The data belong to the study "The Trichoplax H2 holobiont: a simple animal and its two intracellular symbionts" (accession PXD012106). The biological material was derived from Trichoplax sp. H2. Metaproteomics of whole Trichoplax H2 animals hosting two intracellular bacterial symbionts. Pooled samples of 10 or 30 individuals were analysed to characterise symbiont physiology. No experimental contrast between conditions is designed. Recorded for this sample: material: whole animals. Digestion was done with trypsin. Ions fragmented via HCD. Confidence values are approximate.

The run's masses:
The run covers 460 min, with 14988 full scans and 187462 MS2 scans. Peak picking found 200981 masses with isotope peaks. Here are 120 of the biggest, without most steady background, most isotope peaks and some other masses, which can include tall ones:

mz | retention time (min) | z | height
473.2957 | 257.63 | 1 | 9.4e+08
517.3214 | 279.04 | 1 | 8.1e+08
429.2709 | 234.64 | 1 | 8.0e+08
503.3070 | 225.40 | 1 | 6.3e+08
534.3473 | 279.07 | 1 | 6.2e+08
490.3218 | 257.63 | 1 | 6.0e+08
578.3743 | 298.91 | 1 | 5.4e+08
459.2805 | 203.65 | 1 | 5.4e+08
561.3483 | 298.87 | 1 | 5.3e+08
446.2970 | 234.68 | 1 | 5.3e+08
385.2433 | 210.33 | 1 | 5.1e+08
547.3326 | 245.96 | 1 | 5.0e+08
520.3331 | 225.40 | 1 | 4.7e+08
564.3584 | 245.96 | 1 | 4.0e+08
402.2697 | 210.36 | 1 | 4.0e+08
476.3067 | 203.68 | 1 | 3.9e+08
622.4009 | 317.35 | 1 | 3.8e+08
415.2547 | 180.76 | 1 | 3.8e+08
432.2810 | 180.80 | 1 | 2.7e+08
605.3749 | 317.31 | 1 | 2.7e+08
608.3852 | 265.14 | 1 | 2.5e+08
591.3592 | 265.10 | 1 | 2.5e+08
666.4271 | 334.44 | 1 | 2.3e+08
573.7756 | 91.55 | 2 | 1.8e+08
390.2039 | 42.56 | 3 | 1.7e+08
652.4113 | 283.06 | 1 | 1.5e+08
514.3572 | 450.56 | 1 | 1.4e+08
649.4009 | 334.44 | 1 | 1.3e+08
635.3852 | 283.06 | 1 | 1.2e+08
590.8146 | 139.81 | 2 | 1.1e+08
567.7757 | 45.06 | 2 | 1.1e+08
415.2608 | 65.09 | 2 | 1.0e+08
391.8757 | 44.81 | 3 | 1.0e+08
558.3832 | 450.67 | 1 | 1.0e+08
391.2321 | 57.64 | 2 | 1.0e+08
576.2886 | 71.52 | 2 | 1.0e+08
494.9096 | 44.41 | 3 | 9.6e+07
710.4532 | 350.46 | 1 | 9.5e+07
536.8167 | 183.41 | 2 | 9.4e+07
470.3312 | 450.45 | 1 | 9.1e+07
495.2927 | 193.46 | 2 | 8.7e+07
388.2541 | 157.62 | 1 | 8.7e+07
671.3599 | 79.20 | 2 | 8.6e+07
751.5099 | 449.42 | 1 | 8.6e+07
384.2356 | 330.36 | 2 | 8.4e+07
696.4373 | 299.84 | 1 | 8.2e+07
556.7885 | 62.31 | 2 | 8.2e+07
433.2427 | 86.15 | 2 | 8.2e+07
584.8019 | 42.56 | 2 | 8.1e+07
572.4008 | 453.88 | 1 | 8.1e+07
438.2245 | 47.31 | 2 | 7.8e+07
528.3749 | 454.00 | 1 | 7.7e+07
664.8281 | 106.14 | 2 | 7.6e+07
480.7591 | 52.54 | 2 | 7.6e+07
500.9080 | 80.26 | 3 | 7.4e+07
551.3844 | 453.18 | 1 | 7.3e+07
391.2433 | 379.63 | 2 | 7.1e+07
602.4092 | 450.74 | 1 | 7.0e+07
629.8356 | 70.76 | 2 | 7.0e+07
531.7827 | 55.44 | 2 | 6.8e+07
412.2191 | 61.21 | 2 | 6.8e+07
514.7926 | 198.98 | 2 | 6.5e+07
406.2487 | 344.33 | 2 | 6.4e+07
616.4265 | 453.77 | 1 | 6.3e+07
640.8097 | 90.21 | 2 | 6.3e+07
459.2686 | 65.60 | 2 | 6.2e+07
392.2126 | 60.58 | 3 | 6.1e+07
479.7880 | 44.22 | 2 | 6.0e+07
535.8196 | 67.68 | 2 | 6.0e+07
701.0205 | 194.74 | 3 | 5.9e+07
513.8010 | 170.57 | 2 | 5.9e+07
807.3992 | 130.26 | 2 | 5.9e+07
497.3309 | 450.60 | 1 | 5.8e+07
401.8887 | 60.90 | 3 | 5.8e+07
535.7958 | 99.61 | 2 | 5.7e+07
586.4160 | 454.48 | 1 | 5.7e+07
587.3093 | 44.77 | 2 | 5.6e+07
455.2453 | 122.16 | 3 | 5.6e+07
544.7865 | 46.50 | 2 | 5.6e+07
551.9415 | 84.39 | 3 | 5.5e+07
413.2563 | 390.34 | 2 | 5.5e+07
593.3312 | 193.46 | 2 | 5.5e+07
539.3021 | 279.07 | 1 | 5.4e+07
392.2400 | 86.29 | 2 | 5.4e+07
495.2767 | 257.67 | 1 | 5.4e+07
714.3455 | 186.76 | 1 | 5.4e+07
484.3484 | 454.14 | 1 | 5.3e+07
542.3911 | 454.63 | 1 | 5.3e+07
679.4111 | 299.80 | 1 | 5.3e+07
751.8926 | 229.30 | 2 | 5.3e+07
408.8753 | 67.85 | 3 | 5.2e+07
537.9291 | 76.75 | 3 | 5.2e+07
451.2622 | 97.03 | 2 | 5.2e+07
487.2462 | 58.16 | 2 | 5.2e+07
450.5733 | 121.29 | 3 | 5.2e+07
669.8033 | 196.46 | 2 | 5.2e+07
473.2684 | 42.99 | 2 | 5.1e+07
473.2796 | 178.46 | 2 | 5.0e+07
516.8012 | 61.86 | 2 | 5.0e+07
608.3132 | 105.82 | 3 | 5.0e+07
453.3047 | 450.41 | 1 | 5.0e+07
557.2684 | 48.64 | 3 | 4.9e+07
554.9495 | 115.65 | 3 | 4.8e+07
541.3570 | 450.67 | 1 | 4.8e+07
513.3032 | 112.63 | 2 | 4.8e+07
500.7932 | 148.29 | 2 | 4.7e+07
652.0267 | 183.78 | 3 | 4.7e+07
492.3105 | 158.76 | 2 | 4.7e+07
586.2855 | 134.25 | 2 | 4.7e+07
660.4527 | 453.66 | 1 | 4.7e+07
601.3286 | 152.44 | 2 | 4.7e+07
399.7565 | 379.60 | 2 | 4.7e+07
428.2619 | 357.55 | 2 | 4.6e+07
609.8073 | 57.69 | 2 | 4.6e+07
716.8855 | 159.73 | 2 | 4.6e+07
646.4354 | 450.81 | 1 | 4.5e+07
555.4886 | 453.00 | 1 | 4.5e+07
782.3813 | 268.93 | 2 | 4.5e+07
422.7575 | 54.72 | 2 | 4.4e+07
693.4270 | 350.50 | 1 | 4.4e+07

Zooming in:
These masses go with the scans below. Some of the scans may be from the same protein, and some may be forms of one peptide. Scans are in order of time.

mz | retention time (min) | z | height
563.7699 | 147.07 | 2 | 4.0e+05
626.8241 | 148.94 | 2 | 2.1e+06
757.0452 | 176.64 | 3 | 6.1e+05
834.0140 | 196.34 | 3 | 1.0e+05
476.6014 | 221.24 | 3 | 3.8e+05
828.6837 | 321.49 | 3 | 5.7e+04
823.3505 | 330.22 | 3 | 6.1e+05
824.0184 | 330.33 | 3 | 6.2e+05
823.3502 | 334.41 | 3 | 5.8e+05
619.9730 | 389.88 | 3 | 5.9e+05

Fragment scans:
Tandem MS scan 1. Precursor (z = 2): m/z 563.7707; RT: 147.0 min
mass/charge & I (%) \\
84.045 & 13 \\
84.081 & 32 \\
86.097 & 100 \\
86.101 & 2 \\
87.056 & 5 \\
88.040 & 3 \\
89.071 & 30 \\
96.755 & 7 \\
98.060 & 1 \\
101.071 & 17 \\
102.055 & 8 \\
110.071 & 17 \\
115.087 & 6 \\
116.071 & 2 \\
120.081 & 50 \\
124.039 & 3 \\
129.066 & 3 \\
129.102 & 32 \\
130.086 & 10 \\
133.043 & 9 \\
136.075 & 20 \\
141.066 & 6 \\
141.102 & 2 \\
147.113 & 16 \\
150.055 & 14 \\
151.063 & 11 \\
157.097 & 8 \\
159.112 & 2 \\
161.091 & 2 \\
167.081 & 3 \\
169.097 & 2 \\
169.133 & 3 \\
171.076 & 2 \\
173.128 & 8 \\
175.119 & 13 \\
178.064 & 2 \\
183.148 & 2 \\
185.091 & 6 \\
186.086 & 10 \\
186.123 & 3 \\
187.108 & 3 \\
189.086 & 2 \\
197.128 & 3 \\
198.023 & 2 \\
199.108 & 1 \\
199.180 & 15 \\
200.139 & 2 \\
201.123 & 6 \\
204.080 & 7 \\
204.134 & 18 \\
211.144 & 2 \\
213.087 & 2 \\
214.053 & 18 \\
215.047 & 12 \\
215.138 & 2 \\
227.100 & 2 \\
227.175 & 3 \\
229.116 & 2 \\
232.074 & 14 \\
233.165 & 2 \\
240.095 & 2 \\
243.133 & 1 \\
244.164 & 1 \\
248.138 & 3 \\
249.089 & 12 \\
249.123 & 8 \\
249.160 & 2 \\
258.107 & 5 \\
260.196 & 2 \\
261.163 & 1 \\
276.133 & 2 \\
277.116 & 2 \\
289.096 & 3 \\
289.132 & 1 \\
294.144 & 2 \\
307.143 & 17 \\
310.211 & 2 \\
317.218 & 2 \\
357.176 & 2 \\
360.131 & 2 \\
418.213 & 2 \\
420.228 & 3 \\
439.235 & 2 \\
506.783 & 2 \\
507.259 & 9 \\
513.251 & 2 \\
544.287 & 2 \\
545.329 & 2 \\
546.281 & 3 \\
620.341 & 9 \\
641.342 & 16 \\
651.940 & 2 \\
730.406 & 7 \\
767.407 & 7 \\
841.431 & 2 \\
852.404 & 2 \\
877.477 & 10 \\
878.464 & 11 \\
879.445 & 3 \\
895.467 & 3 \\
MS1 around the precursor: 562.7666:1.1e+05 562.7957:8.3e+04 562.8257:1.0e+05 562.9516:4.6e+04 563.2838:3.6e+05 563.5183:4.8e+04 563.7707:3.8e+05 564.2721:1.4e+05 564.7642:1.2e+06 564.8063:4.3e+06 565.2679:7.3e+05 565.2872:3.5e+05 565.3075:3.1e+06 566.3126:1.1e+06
Peptide call: AC[+57.0215]QFLSLC[+57.0215]K
Certainty: 0.99
Ion assignments:
L/I immonium	86.097
F immonium	120.081
K-NH3 immonium	84.081
y1-H2O	129.102
Q immonium	101.071
y2	307.143
y1	147.113
b2	232.074
Q-NH3 immonium	84.045
y1-NH3	130.086
y4	507.259
C(cam) immonium	133.043
y5	620.341
a2	204.080
y6	767.407
y3	420.228
y7	895.467
b3	360.131
y7-H2O++	439.235
y2-H2O	289.132

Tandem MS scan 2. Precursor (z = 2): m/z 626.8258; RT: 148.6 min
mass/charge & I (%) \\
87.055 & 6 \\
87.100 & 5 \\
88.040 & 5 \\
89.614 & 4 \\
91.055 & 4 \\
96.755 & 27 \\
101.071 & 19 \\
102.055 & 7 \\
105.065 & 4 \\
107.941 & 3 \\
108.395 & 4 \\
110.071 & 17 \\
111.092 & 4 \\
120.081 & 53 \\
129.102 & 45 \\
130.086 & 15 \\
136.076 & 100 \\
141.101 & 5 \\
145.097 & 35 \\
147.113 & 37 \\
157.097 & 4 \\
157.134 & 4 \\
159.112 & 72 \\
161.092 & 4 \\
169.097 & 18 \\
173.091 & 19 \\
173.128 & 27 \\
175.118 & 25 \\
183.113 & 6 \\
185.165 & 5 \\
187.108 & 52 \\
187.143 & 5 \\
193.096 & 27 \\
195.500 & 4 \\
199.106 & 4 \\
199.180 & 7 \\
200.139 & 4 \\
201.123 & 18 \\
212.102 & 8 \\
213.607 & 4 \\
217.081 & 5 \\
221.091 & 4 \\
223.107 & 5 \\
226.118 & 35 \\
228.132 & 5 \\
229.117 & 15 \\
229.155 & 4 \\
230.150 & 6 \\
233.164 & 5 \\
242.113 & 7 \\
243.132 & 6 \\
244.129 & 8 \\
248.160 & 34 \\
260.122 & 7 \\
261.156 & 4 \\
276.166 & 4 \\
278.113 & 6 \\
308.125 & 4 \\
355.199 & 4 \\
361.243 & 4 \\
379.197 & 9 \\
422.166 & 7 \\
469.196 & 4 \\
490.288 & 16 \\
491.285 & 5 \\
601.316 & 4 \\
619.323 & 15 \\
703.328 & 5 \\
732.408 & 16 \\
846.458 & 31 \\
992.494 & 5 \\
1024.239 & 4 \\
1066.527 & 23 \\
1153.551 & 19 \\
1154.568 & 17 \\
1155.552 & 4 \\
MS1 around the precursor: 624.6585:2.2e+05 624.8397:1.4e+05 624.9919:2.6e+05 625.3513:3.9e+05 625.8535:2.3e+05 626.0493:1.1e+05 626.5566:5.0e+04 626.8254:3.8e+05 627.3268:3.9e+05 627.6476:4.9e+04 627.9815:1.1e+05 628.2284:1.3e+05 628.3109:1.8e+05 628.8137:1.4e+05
Peptide call: VSGYNLEEITK
Certainty: 0.99
Ion assignments:
Y immonium	136.076
a2	159.112
b2	187.108
y1-H2O	129.102
y1	147.113
b3-H2O	226.118
y2	248.160
y7	846.458
internal GY-CO	193.096
y9	1066.527
y10	1153.551
b2-H2O	169.097
y6	732.408
y4	490.288
y5	619.323
y1-NH3	130.086
b3	244.129
E immonium	102.055
internal SGYN	422.166
internal LE	243.132
internal YN	278.113
y2-H2O	230.150
N immonium	87.055
y8-NH3	992.494
internal NL	228.132
y3	361.243
internal NL-CO	200.139
y5-H2O	601.316
internal GY	221.091
internal SGY	308.125

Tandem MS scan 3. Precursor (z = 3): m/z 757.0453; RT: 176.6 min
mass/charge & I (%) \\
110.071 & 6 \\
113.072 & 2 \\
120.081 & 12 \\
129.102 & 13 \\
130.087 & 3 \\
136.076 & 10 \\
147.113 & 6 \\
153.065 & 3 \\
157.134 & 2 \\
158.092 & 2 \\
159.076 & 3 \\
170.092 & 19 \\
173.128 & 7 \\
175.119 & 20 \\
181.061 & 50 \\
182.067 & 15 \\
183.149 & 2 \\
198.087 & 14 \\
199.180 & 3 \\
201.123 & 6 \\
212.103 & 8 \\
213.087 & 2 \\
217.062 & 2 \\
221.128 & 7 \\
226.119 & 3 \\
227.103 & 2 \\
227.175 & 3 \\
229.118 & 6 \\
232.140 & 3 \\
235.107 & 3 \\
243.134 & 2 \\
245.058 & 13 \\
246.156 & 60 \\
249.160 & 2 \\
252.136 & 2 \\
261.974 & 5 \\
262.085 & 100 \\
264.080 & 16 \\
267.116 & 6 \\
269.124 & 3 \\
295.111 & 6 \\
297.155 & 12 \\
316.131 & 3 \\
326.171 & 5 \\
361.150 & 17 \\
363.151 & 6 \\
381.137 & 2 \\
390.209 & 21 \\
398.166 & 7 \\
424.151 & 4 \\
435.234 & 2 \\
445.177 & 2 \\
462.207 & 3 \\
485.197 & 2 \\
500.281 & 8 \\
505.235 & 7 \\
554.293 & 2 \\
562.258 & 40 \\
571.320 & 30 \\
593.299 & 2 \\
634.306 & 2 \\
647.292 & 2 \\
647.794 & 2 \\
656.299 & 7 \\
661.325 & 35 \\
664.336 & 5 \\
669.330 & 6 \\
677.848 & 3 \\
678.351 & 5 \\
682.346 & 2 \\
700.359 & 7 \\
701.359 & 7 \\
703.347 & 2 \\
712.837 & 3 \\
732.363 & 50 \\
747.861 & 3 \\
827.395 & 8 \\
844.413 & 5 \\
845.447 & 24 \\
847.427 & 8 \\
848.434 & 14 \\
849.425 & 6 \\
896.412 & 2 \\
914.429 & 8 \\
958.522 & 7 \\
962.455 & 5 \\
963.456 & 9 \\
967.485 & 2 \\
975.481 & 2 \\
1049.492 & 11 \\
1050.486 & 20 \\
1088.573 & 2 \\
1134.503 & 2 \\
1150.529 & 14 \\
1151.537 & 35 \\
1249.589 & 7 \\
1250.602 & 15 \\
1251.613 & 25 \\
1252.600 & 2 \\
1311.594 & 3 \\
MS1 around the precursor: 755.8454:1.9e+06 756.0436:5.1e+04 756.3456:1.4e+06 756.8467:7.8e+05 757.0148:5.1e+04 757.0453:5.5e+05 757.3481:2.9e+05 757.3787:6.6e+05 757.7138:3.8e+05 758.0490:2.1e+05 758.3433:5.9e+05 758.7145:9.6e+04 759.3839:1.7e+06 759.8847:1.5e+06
Peptide call: GTPSHLAYSPNGELLAVGDSQR
Certainty: 0.99
Ion assignments:
y7	732.363
y5	562.258
y6	661.325
y8	845.447
y3	390.209
y1	175.119
b6++	297.155
Y immonium	136.076
b9	914.429
b8	827.395
b13++	656.299
y4	505.235
y9	958.522
internal PNGE	398.166
H immonium	110.071
internal PSHLAY	669.330
y13++	678.351
b7	664.336
b14++	712.837
b13	1311.594
b2	159.076
internal PNG	269.124
b5-H2O	462.207
b13-NH3++	647.794
internal PSHL	435.234
b13-H2O++	647.292
b6	593.299
y1-NH3	158.092
Likely interfering peptide: NM[+15.9949]VTSDFEPLDAR (2+), giving y2 246.156, b2 262.085, b3 361.150, y5 571.320, y6 700.359, y7 847.427, y8 962.455, y9 1049.492, y10 1150.529

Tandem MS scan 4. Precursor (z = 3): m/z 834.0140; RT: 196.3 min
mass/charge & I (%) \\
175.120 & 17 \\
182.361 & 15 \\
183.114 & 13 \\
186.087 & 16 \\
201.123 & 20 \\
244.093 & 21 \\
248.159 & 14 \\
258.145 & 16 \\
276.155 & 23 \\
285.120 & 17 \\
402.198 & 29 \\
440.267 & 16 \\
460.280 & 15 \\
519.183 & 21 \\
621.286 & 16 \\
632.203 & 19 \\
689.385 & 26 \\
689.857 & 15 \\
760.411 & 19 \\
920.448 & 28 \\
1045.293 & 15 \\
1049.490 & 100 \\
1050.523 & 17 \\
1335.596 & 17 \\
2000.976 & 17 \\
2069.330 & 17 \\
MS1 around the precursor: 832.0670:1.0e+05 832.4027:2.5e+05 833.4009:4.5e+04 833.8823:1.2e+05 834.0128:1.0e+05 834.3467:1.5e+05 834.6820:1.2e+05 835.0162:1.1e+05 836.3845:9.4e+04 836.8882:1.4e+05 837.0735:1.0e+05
Peptide call: NADM[+15.9949]AEDM[+15.9949]QQDAVEC[+57.0215]ATQALEK
Certainty: 0.90
Ion assignments:
y9	1049.490
y8	920.448
y6	689.385
y2	276.155
b5	519.183
internal QD	244.093
y7	760.411
y2-H2O	258.145
b2	186.087
y4	460.280

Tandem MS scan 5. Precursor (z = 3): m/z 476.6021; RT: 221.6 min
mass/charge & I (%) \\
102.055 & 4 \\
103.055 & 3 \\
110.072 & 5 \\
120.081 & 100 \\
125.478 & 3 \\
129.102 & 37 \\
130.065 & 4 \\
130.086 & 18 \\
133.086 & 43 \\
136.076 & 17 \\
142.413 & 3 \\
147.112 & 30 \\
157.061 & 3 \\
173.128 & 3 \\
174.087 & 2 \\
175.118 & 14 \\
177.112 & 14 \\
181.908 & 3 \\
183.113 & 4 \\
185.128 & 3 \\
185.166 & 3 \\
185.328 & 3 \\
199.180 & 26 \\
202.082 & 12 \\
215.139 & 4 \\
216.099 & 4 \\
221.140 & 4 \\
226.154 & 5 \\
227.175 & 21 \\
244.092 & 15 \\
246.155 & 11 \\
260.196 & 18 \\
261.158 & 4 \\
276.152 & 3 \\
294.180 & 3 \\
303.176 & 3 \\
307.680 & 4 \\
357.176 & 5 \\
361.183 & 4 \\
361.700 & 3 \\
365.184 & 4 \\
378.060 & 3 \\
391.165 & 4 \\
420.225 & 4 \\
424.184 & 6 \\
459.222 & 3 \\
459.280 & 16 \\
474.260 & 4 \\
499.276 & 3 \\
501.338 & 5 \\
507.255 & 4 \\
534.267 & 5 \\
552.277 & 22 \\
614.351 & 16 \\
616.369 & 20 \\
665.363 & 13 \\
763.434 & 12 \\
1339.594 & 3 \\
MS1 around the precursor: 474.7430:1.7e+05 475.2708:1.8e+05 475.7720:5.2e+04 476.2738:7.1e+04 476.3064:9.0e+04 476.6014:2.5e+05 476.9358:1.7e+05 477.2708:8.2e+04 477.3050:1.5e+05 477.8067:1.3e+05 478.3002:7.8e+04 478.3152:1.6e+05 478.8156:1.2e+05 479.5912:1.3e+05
Peptide call: no confident match

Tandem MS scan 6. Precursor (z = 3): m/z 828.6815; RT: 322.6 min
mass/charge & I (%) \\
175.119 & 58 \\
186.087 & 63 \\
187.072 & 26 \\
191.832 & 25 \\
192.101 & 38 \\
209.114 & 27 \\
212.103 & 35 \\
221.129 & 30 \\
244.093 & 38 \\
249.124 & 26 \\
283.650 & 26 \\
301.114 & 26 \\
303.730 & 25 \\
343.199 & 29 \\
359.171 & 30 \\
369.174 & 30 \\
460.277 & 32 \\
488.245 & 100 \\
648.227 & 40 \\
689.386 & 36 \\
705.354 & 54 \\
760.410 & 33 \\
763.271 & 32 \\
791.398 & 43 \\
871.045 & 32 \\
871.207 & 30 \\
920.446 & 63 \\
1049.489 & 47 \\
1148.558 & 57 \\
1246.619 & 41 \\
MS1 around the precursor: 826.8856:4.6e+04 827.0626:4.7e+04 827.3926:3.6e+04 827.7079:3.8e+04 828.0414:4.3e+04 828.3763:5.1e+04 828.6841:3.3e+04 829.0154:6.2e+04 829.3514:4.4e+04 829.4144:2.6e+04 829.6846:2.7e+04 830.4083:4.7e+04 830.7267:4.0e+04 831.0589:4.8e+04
Against scan 4, the neutral mass is about 16.00 Da lighter. Recurring here: scan 4's b2, y4, y6, y7, y8 and y9.
Peptide call: NADM[+15.9949]AEDMQQDAVEC[+57.0215]ATQALEK
Certainty: 0.60
Alternative assignments: NADMAEDM[+15.9949]QQDAVEC[+57.0215]ATQALEK (0.30)
Localization is not certain.
Ion assignments for the first candidate:
b2	186.087
y8	920.446
y10	1148.558
y9	1049.489
b6	648.227
y6	689.386
y7	760.410
y4	460.277
b3	301.114

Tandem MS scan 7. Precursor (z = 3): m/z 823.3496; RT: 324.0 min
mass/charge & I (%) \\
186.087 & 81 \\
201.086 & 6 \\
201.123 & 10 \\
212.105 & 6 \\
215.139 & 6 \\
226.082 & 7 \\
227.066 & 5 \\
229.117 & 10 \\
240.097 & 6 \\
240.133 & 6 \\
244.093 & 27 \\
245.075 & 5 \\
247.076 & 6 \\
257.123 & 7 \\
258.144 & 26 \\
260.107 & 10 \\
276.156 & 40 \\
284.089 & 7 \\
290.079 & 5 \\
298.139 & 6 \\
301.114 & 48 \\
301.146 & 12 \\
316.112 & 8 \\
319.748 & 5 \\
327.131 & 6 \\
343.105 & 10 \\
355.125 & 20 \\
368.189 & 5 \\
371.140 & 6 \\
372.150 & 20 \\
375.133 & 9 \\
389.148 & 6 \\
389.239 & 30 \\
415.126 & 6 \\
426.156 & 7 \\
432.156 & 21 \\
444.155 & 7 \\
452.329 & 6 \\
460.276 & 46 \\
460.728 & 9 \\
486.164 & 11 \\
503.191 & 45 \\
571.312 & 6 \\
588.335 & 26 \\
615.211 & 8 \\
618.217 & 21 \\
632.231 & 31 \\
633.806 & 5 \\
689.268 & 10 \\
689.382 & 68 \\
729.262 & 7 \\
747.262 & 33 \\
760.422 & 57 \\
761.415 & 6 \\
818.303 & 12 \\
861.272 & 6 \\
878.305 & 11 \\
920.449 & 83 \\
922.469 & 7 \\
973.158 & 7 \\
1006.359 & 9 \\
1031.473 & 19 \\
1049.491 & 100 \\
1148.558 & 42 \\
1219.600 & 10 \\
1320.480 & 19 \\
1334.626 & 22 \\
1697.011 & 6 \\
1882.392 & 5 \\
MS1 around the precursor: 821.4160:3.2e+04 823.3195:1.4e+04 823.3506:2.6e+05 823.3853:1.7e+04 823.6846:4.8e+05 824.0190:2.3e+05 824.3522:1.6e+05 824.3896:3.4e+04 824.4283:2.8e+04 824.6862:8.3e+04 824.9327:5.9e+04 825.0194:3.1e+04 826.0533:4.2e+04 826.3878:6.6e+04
Against scan 4, the neutral mass is about 31.99 Da lighter. Shared peaks include that scan's b2, y2, y4, y6, y7, y8 and y9.
Peptide call: NADMAEDMQQDAVEC[+57.0215]ATQALEK
Certainty: 0.99
Ion assignments:
y9	1049.491
y8	920.449
b2	186.087
y6	689.382
y7	760.422
b3	301.114
y4	460.276
b5	503.191
y10	1148.558
y2	276.156
b7	747.262
b6	632.231
y3	389.239
internal QD	244.093
y5	588.335
y2-H2O	258.144
y12	1334.626
b4	432.156
internal QQD	372.150
b12	1320.480
y9-H2O	1031.473
b5-NH3	486.164
b8	878.305
internal VE	229.117
internal MQ	260.107
internal VE-CO	201.123
y11	1219.600
y8++	460.728
internal DMQ	375.133
b9	1006.359
b6-NH3	615.211
internal AED	316.112
b3-NH3	284.089
internal QQ	257.123
internal DM	247.076
b4-NH3	415.126
b8-NH3	861.272
internal AE	201.086
y5-NH3	571.312
internal VEC[+57.0215]-H2O	371.140
internal VEC[+57.0215]	389.148
internal EC[+57.0215]	290.079
internal ED	245.075
internal ED-H2O	227.066

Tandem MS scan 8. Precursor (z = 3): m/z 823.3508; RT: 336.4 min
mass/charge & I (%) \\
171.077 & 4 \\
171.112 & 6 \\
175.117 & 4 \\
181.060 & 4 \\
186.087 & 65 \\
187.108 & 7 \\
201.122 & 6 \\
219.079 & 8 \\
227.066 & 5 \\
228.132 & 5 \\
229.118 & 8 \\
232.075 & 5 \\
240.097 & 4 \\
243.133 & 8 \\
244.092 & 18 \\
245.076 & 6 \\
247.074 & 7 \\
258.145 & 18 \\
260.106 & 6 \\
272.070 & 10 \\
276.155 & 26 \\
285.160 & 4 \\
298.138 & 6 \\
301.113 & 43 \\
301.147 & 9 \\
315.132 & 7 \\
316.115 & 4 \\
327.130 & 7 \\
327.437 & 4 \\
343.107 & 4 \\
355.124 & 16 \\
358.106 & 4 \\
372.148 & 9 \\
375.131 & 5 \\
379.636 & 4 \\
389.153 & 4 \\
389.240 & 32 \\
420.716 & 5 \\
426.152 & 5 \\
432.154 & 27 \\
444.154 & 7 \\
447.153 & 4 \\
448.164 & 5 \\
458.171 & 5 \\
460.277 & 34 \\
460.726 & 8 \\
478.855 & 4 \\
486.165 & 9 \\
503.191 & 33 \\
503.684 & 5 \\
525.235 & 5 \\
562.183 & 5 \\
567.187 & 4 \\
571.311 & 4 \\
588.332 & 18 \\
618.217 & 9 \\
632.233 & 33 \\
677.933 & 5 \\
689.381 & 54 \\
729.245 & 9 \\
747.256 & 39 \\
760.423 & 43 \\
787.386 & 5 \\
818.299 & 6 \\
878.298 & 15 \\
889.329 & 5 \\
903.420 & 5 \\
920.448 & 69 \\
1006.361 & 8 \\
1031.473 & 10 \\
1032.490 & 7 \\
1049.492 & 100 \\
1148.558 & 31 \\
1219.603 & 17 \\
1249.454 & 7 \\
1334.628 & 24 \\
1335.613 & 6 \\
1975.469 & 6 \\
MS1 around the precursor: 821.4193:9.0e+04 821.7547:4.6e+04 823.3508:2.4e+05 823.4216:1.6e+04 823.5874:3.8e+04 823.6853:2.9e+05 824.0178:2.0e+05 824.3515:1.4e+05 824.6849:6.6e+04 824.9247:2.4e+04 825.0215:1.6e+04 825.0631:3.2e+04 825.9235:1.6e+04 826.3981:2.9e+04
The same precursor as scan 7, but 12 min later. The peaks in common include scan 7's y6, y7, y8, y8++, y9, y10, y11 and y12.
Peptide call: NADMAEDMQQDAVEC[+57.0215]ATQALEK
Certainty: 0.99
Ion assignments:
y9	1049.492
y8	920.448
b2	186.087
y6	689.381
y7	760.423
b3	301.113
b7	747.256
y4	460.277
b6	632.233
b5	503.191
y3	389.240
y10	1148.558
b4	432.154
y2	276.155
y12	1334.628
y5	588.332
internal QD	244.092
y2-H2O	258.145
y11	1219.603
b8	878.298
y9-H2O	1031.473
b5-NH3	486.165
b7-H2O	729.245
internal QQD	372.148
internal LE	243.133
internal DM-CO	219.079
b9	1006.361
internal VE	229.118
y8++	460.726
b11	1249.454
internal DM	247.074
internal QDA	315.132
internal MQ	260.106
internal AV	171.112
internal VE-CO	201.122
internal ED	245.076
internal ED-H2O	227.066
internal C[+57.0215]A	232.075
internal DMQ	375.131
y8-NH3	903.420
y5-NH3	571.311
internal AED	316.115
internal DMAE	447.153

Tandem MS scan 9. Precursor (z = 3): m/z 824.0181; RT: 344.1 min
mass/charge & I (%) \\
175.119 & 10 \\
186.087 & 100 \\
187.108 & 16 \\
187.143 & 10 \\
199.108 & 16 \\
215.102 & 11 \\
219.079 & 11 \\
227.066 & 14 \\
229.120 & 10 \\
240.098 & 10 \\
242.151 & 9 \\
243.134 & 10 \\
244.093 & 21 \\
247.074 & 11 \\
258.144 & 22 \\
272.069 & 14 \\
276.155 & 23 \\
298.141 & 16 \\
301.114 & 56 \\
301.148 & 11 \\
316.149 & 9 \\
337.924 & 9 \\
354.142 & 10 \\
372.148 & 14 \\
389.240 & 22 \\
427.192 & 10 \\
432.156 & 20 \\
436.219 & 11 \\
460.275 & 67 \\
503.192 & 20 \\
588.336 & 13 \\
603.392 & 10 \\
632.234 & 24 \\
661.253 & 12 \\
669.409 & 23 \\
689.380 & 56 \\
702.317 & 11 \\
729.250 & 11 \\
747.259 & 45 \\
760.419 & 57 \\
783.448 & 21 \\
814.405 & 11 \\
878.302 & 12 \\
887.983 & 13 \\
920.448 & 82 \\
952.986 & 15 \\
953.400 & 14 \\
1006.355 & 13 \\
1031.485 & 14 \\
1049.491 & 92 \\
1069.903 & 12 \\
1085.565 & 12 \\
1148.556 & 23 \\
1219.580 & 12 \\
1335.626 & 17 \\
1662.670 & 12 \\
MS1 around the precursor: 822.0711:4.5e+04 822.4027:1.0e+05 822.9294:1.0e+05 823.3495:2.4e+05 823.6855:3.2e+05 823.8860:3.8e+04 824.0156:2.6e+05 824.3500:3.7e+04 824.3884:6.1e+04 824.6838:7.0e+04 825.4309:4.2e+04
Peptide call: not identified

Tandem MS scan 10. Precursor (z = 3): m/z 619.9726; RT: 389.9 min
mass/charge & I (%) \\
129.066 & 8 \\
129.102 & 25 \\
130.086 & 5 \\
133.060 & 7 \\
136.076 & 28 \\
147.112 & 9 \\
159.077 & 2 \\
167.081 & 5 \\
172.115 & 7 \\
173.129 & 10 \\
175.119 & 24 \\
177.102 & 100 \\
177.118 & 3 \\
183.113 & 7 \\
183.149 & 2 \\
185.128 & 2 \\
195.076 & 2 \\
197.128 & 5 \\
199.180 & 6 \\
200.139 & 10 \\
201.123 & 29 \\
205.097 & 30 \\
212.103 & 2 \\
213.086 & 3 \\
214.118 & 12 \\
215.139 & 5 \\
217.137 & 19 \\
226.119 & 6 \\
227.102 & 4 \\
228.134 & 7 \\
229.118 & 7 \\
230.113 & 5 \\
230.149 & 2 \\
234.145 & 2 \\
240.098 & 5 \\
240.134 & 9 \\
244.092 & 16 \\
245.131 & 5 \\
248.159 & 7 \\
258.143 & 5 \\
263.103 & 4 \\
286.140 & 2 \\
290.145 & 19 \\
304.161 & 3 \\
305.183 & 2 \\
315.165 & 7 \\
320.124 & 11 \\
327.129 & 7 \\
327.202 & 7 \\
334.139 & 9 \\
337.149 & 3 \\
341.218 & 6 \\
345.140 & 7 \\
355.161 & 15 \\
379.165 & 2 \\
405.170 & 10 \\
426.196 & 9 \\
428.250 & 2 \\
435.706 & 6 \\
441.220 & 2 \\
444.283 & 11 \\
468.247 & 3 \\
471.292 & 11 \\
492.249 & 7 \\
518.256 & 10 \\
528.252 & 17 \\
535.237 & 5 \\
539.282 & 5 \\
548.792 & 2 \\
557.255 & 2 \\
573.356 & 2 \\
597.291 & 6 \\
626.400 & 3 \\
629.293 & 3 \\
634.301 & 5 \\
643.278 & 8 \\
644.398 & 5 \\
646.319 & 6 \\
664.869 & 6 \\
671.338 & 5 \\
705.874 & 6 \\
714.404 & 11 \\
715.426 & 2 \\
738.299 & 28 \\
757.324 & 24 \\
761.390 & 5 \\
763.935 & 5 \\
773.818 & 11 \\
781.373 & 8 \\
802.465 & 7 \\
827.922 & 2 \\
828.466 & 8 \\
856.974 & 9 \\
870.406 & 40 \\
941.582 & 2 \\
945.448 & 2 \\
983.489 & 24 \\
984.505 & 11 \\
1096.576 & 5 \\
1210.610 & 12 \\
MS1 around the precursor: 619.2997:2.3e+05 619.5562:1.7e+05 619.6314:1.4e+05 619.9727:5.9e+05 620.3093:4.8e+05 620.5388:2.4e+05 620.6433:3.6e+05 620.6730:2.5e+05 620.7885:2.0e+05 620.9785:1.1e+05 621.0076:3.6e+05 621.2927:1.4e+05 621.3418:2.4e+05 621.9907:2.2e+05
Peptide call: GFDQTVNLILNDSHER
Certainty: 0.99
Ion assignments:
a2	177.102
y7	870.406
b2	205.097
y6	757.324
y1	175.119
y8	983.489
y4	528.252
y10	1210.610
b3	320.124
y5	643.278
internal VNL	327.202
internal TVN	315.165
y8++	492.249
internal DQT-H2O	327.129
internal DQT	345.140
y7++	435.706
y12++	705.874
internal NLI	341.218
y13-NH3++	761.390
y9	1096.576
y2	304.161
internal TVNL	428.250
y6++	379.165
y3	441.220
y9++	548.792
Likely interfering peptide: FGEVVNC[+57.0215]IILRDPVTK (3+), giving y1 147.112, y2 248.159, b3 334.139, y4 444.283, b6 646.319, y8 941.582

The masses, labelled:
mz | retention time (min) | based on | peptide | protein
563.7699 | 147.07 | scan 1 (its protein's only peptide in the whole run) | AC[+57.0215]QFLSLC[+57.0215]K | Saposin B-type domain-containing protein (B3SAR7) (rests on one peptide)
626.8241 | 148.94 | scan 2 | VSGYNLEEITK | Actin-interacting protein 1 (B3S078)
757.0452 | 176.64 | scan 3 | GTPSHLAYSPNGELLAVGDSQR | Actin-interacting protein 1 (B3S078)
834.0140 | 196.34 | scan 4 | NADM[+15.9949]AEDM[+15.9949]QQDAVEC[+57.0215]ATQALEK | Dynein light chain (B3RJW0)
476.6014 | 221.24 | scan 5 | unassigned | -
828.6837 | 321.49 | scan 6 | NADM[+15.9949]AEDMQQDAVEC[+57.0215]ATQALEK (site uncertain) | Dynein light chain (B3RJW0)
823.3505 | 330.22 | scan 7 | NADMAEDMQQDAVEC[+57.0215]ATQALEK | Dynein light chain (B3RJW0)
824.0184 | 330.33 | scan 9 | unassigned | -
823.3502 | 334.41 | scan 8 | NADMAEDMQQDAVEC[+57.0215]ATQALEK | Dynein light chain (B3RJW0)
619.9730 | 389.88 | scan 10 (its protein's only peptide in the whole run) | GFDQTVNLILNDSHER | LSM8 (rests on one peptide)

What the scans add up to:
- Scans 2 and 3: 2 peptides of Actin-interacting protein 1 (TRIADDRAFT_57715, B3S078, Trichoplax adhaerens). These scans cover residues 102-112 and 117-138 of its 231 residues.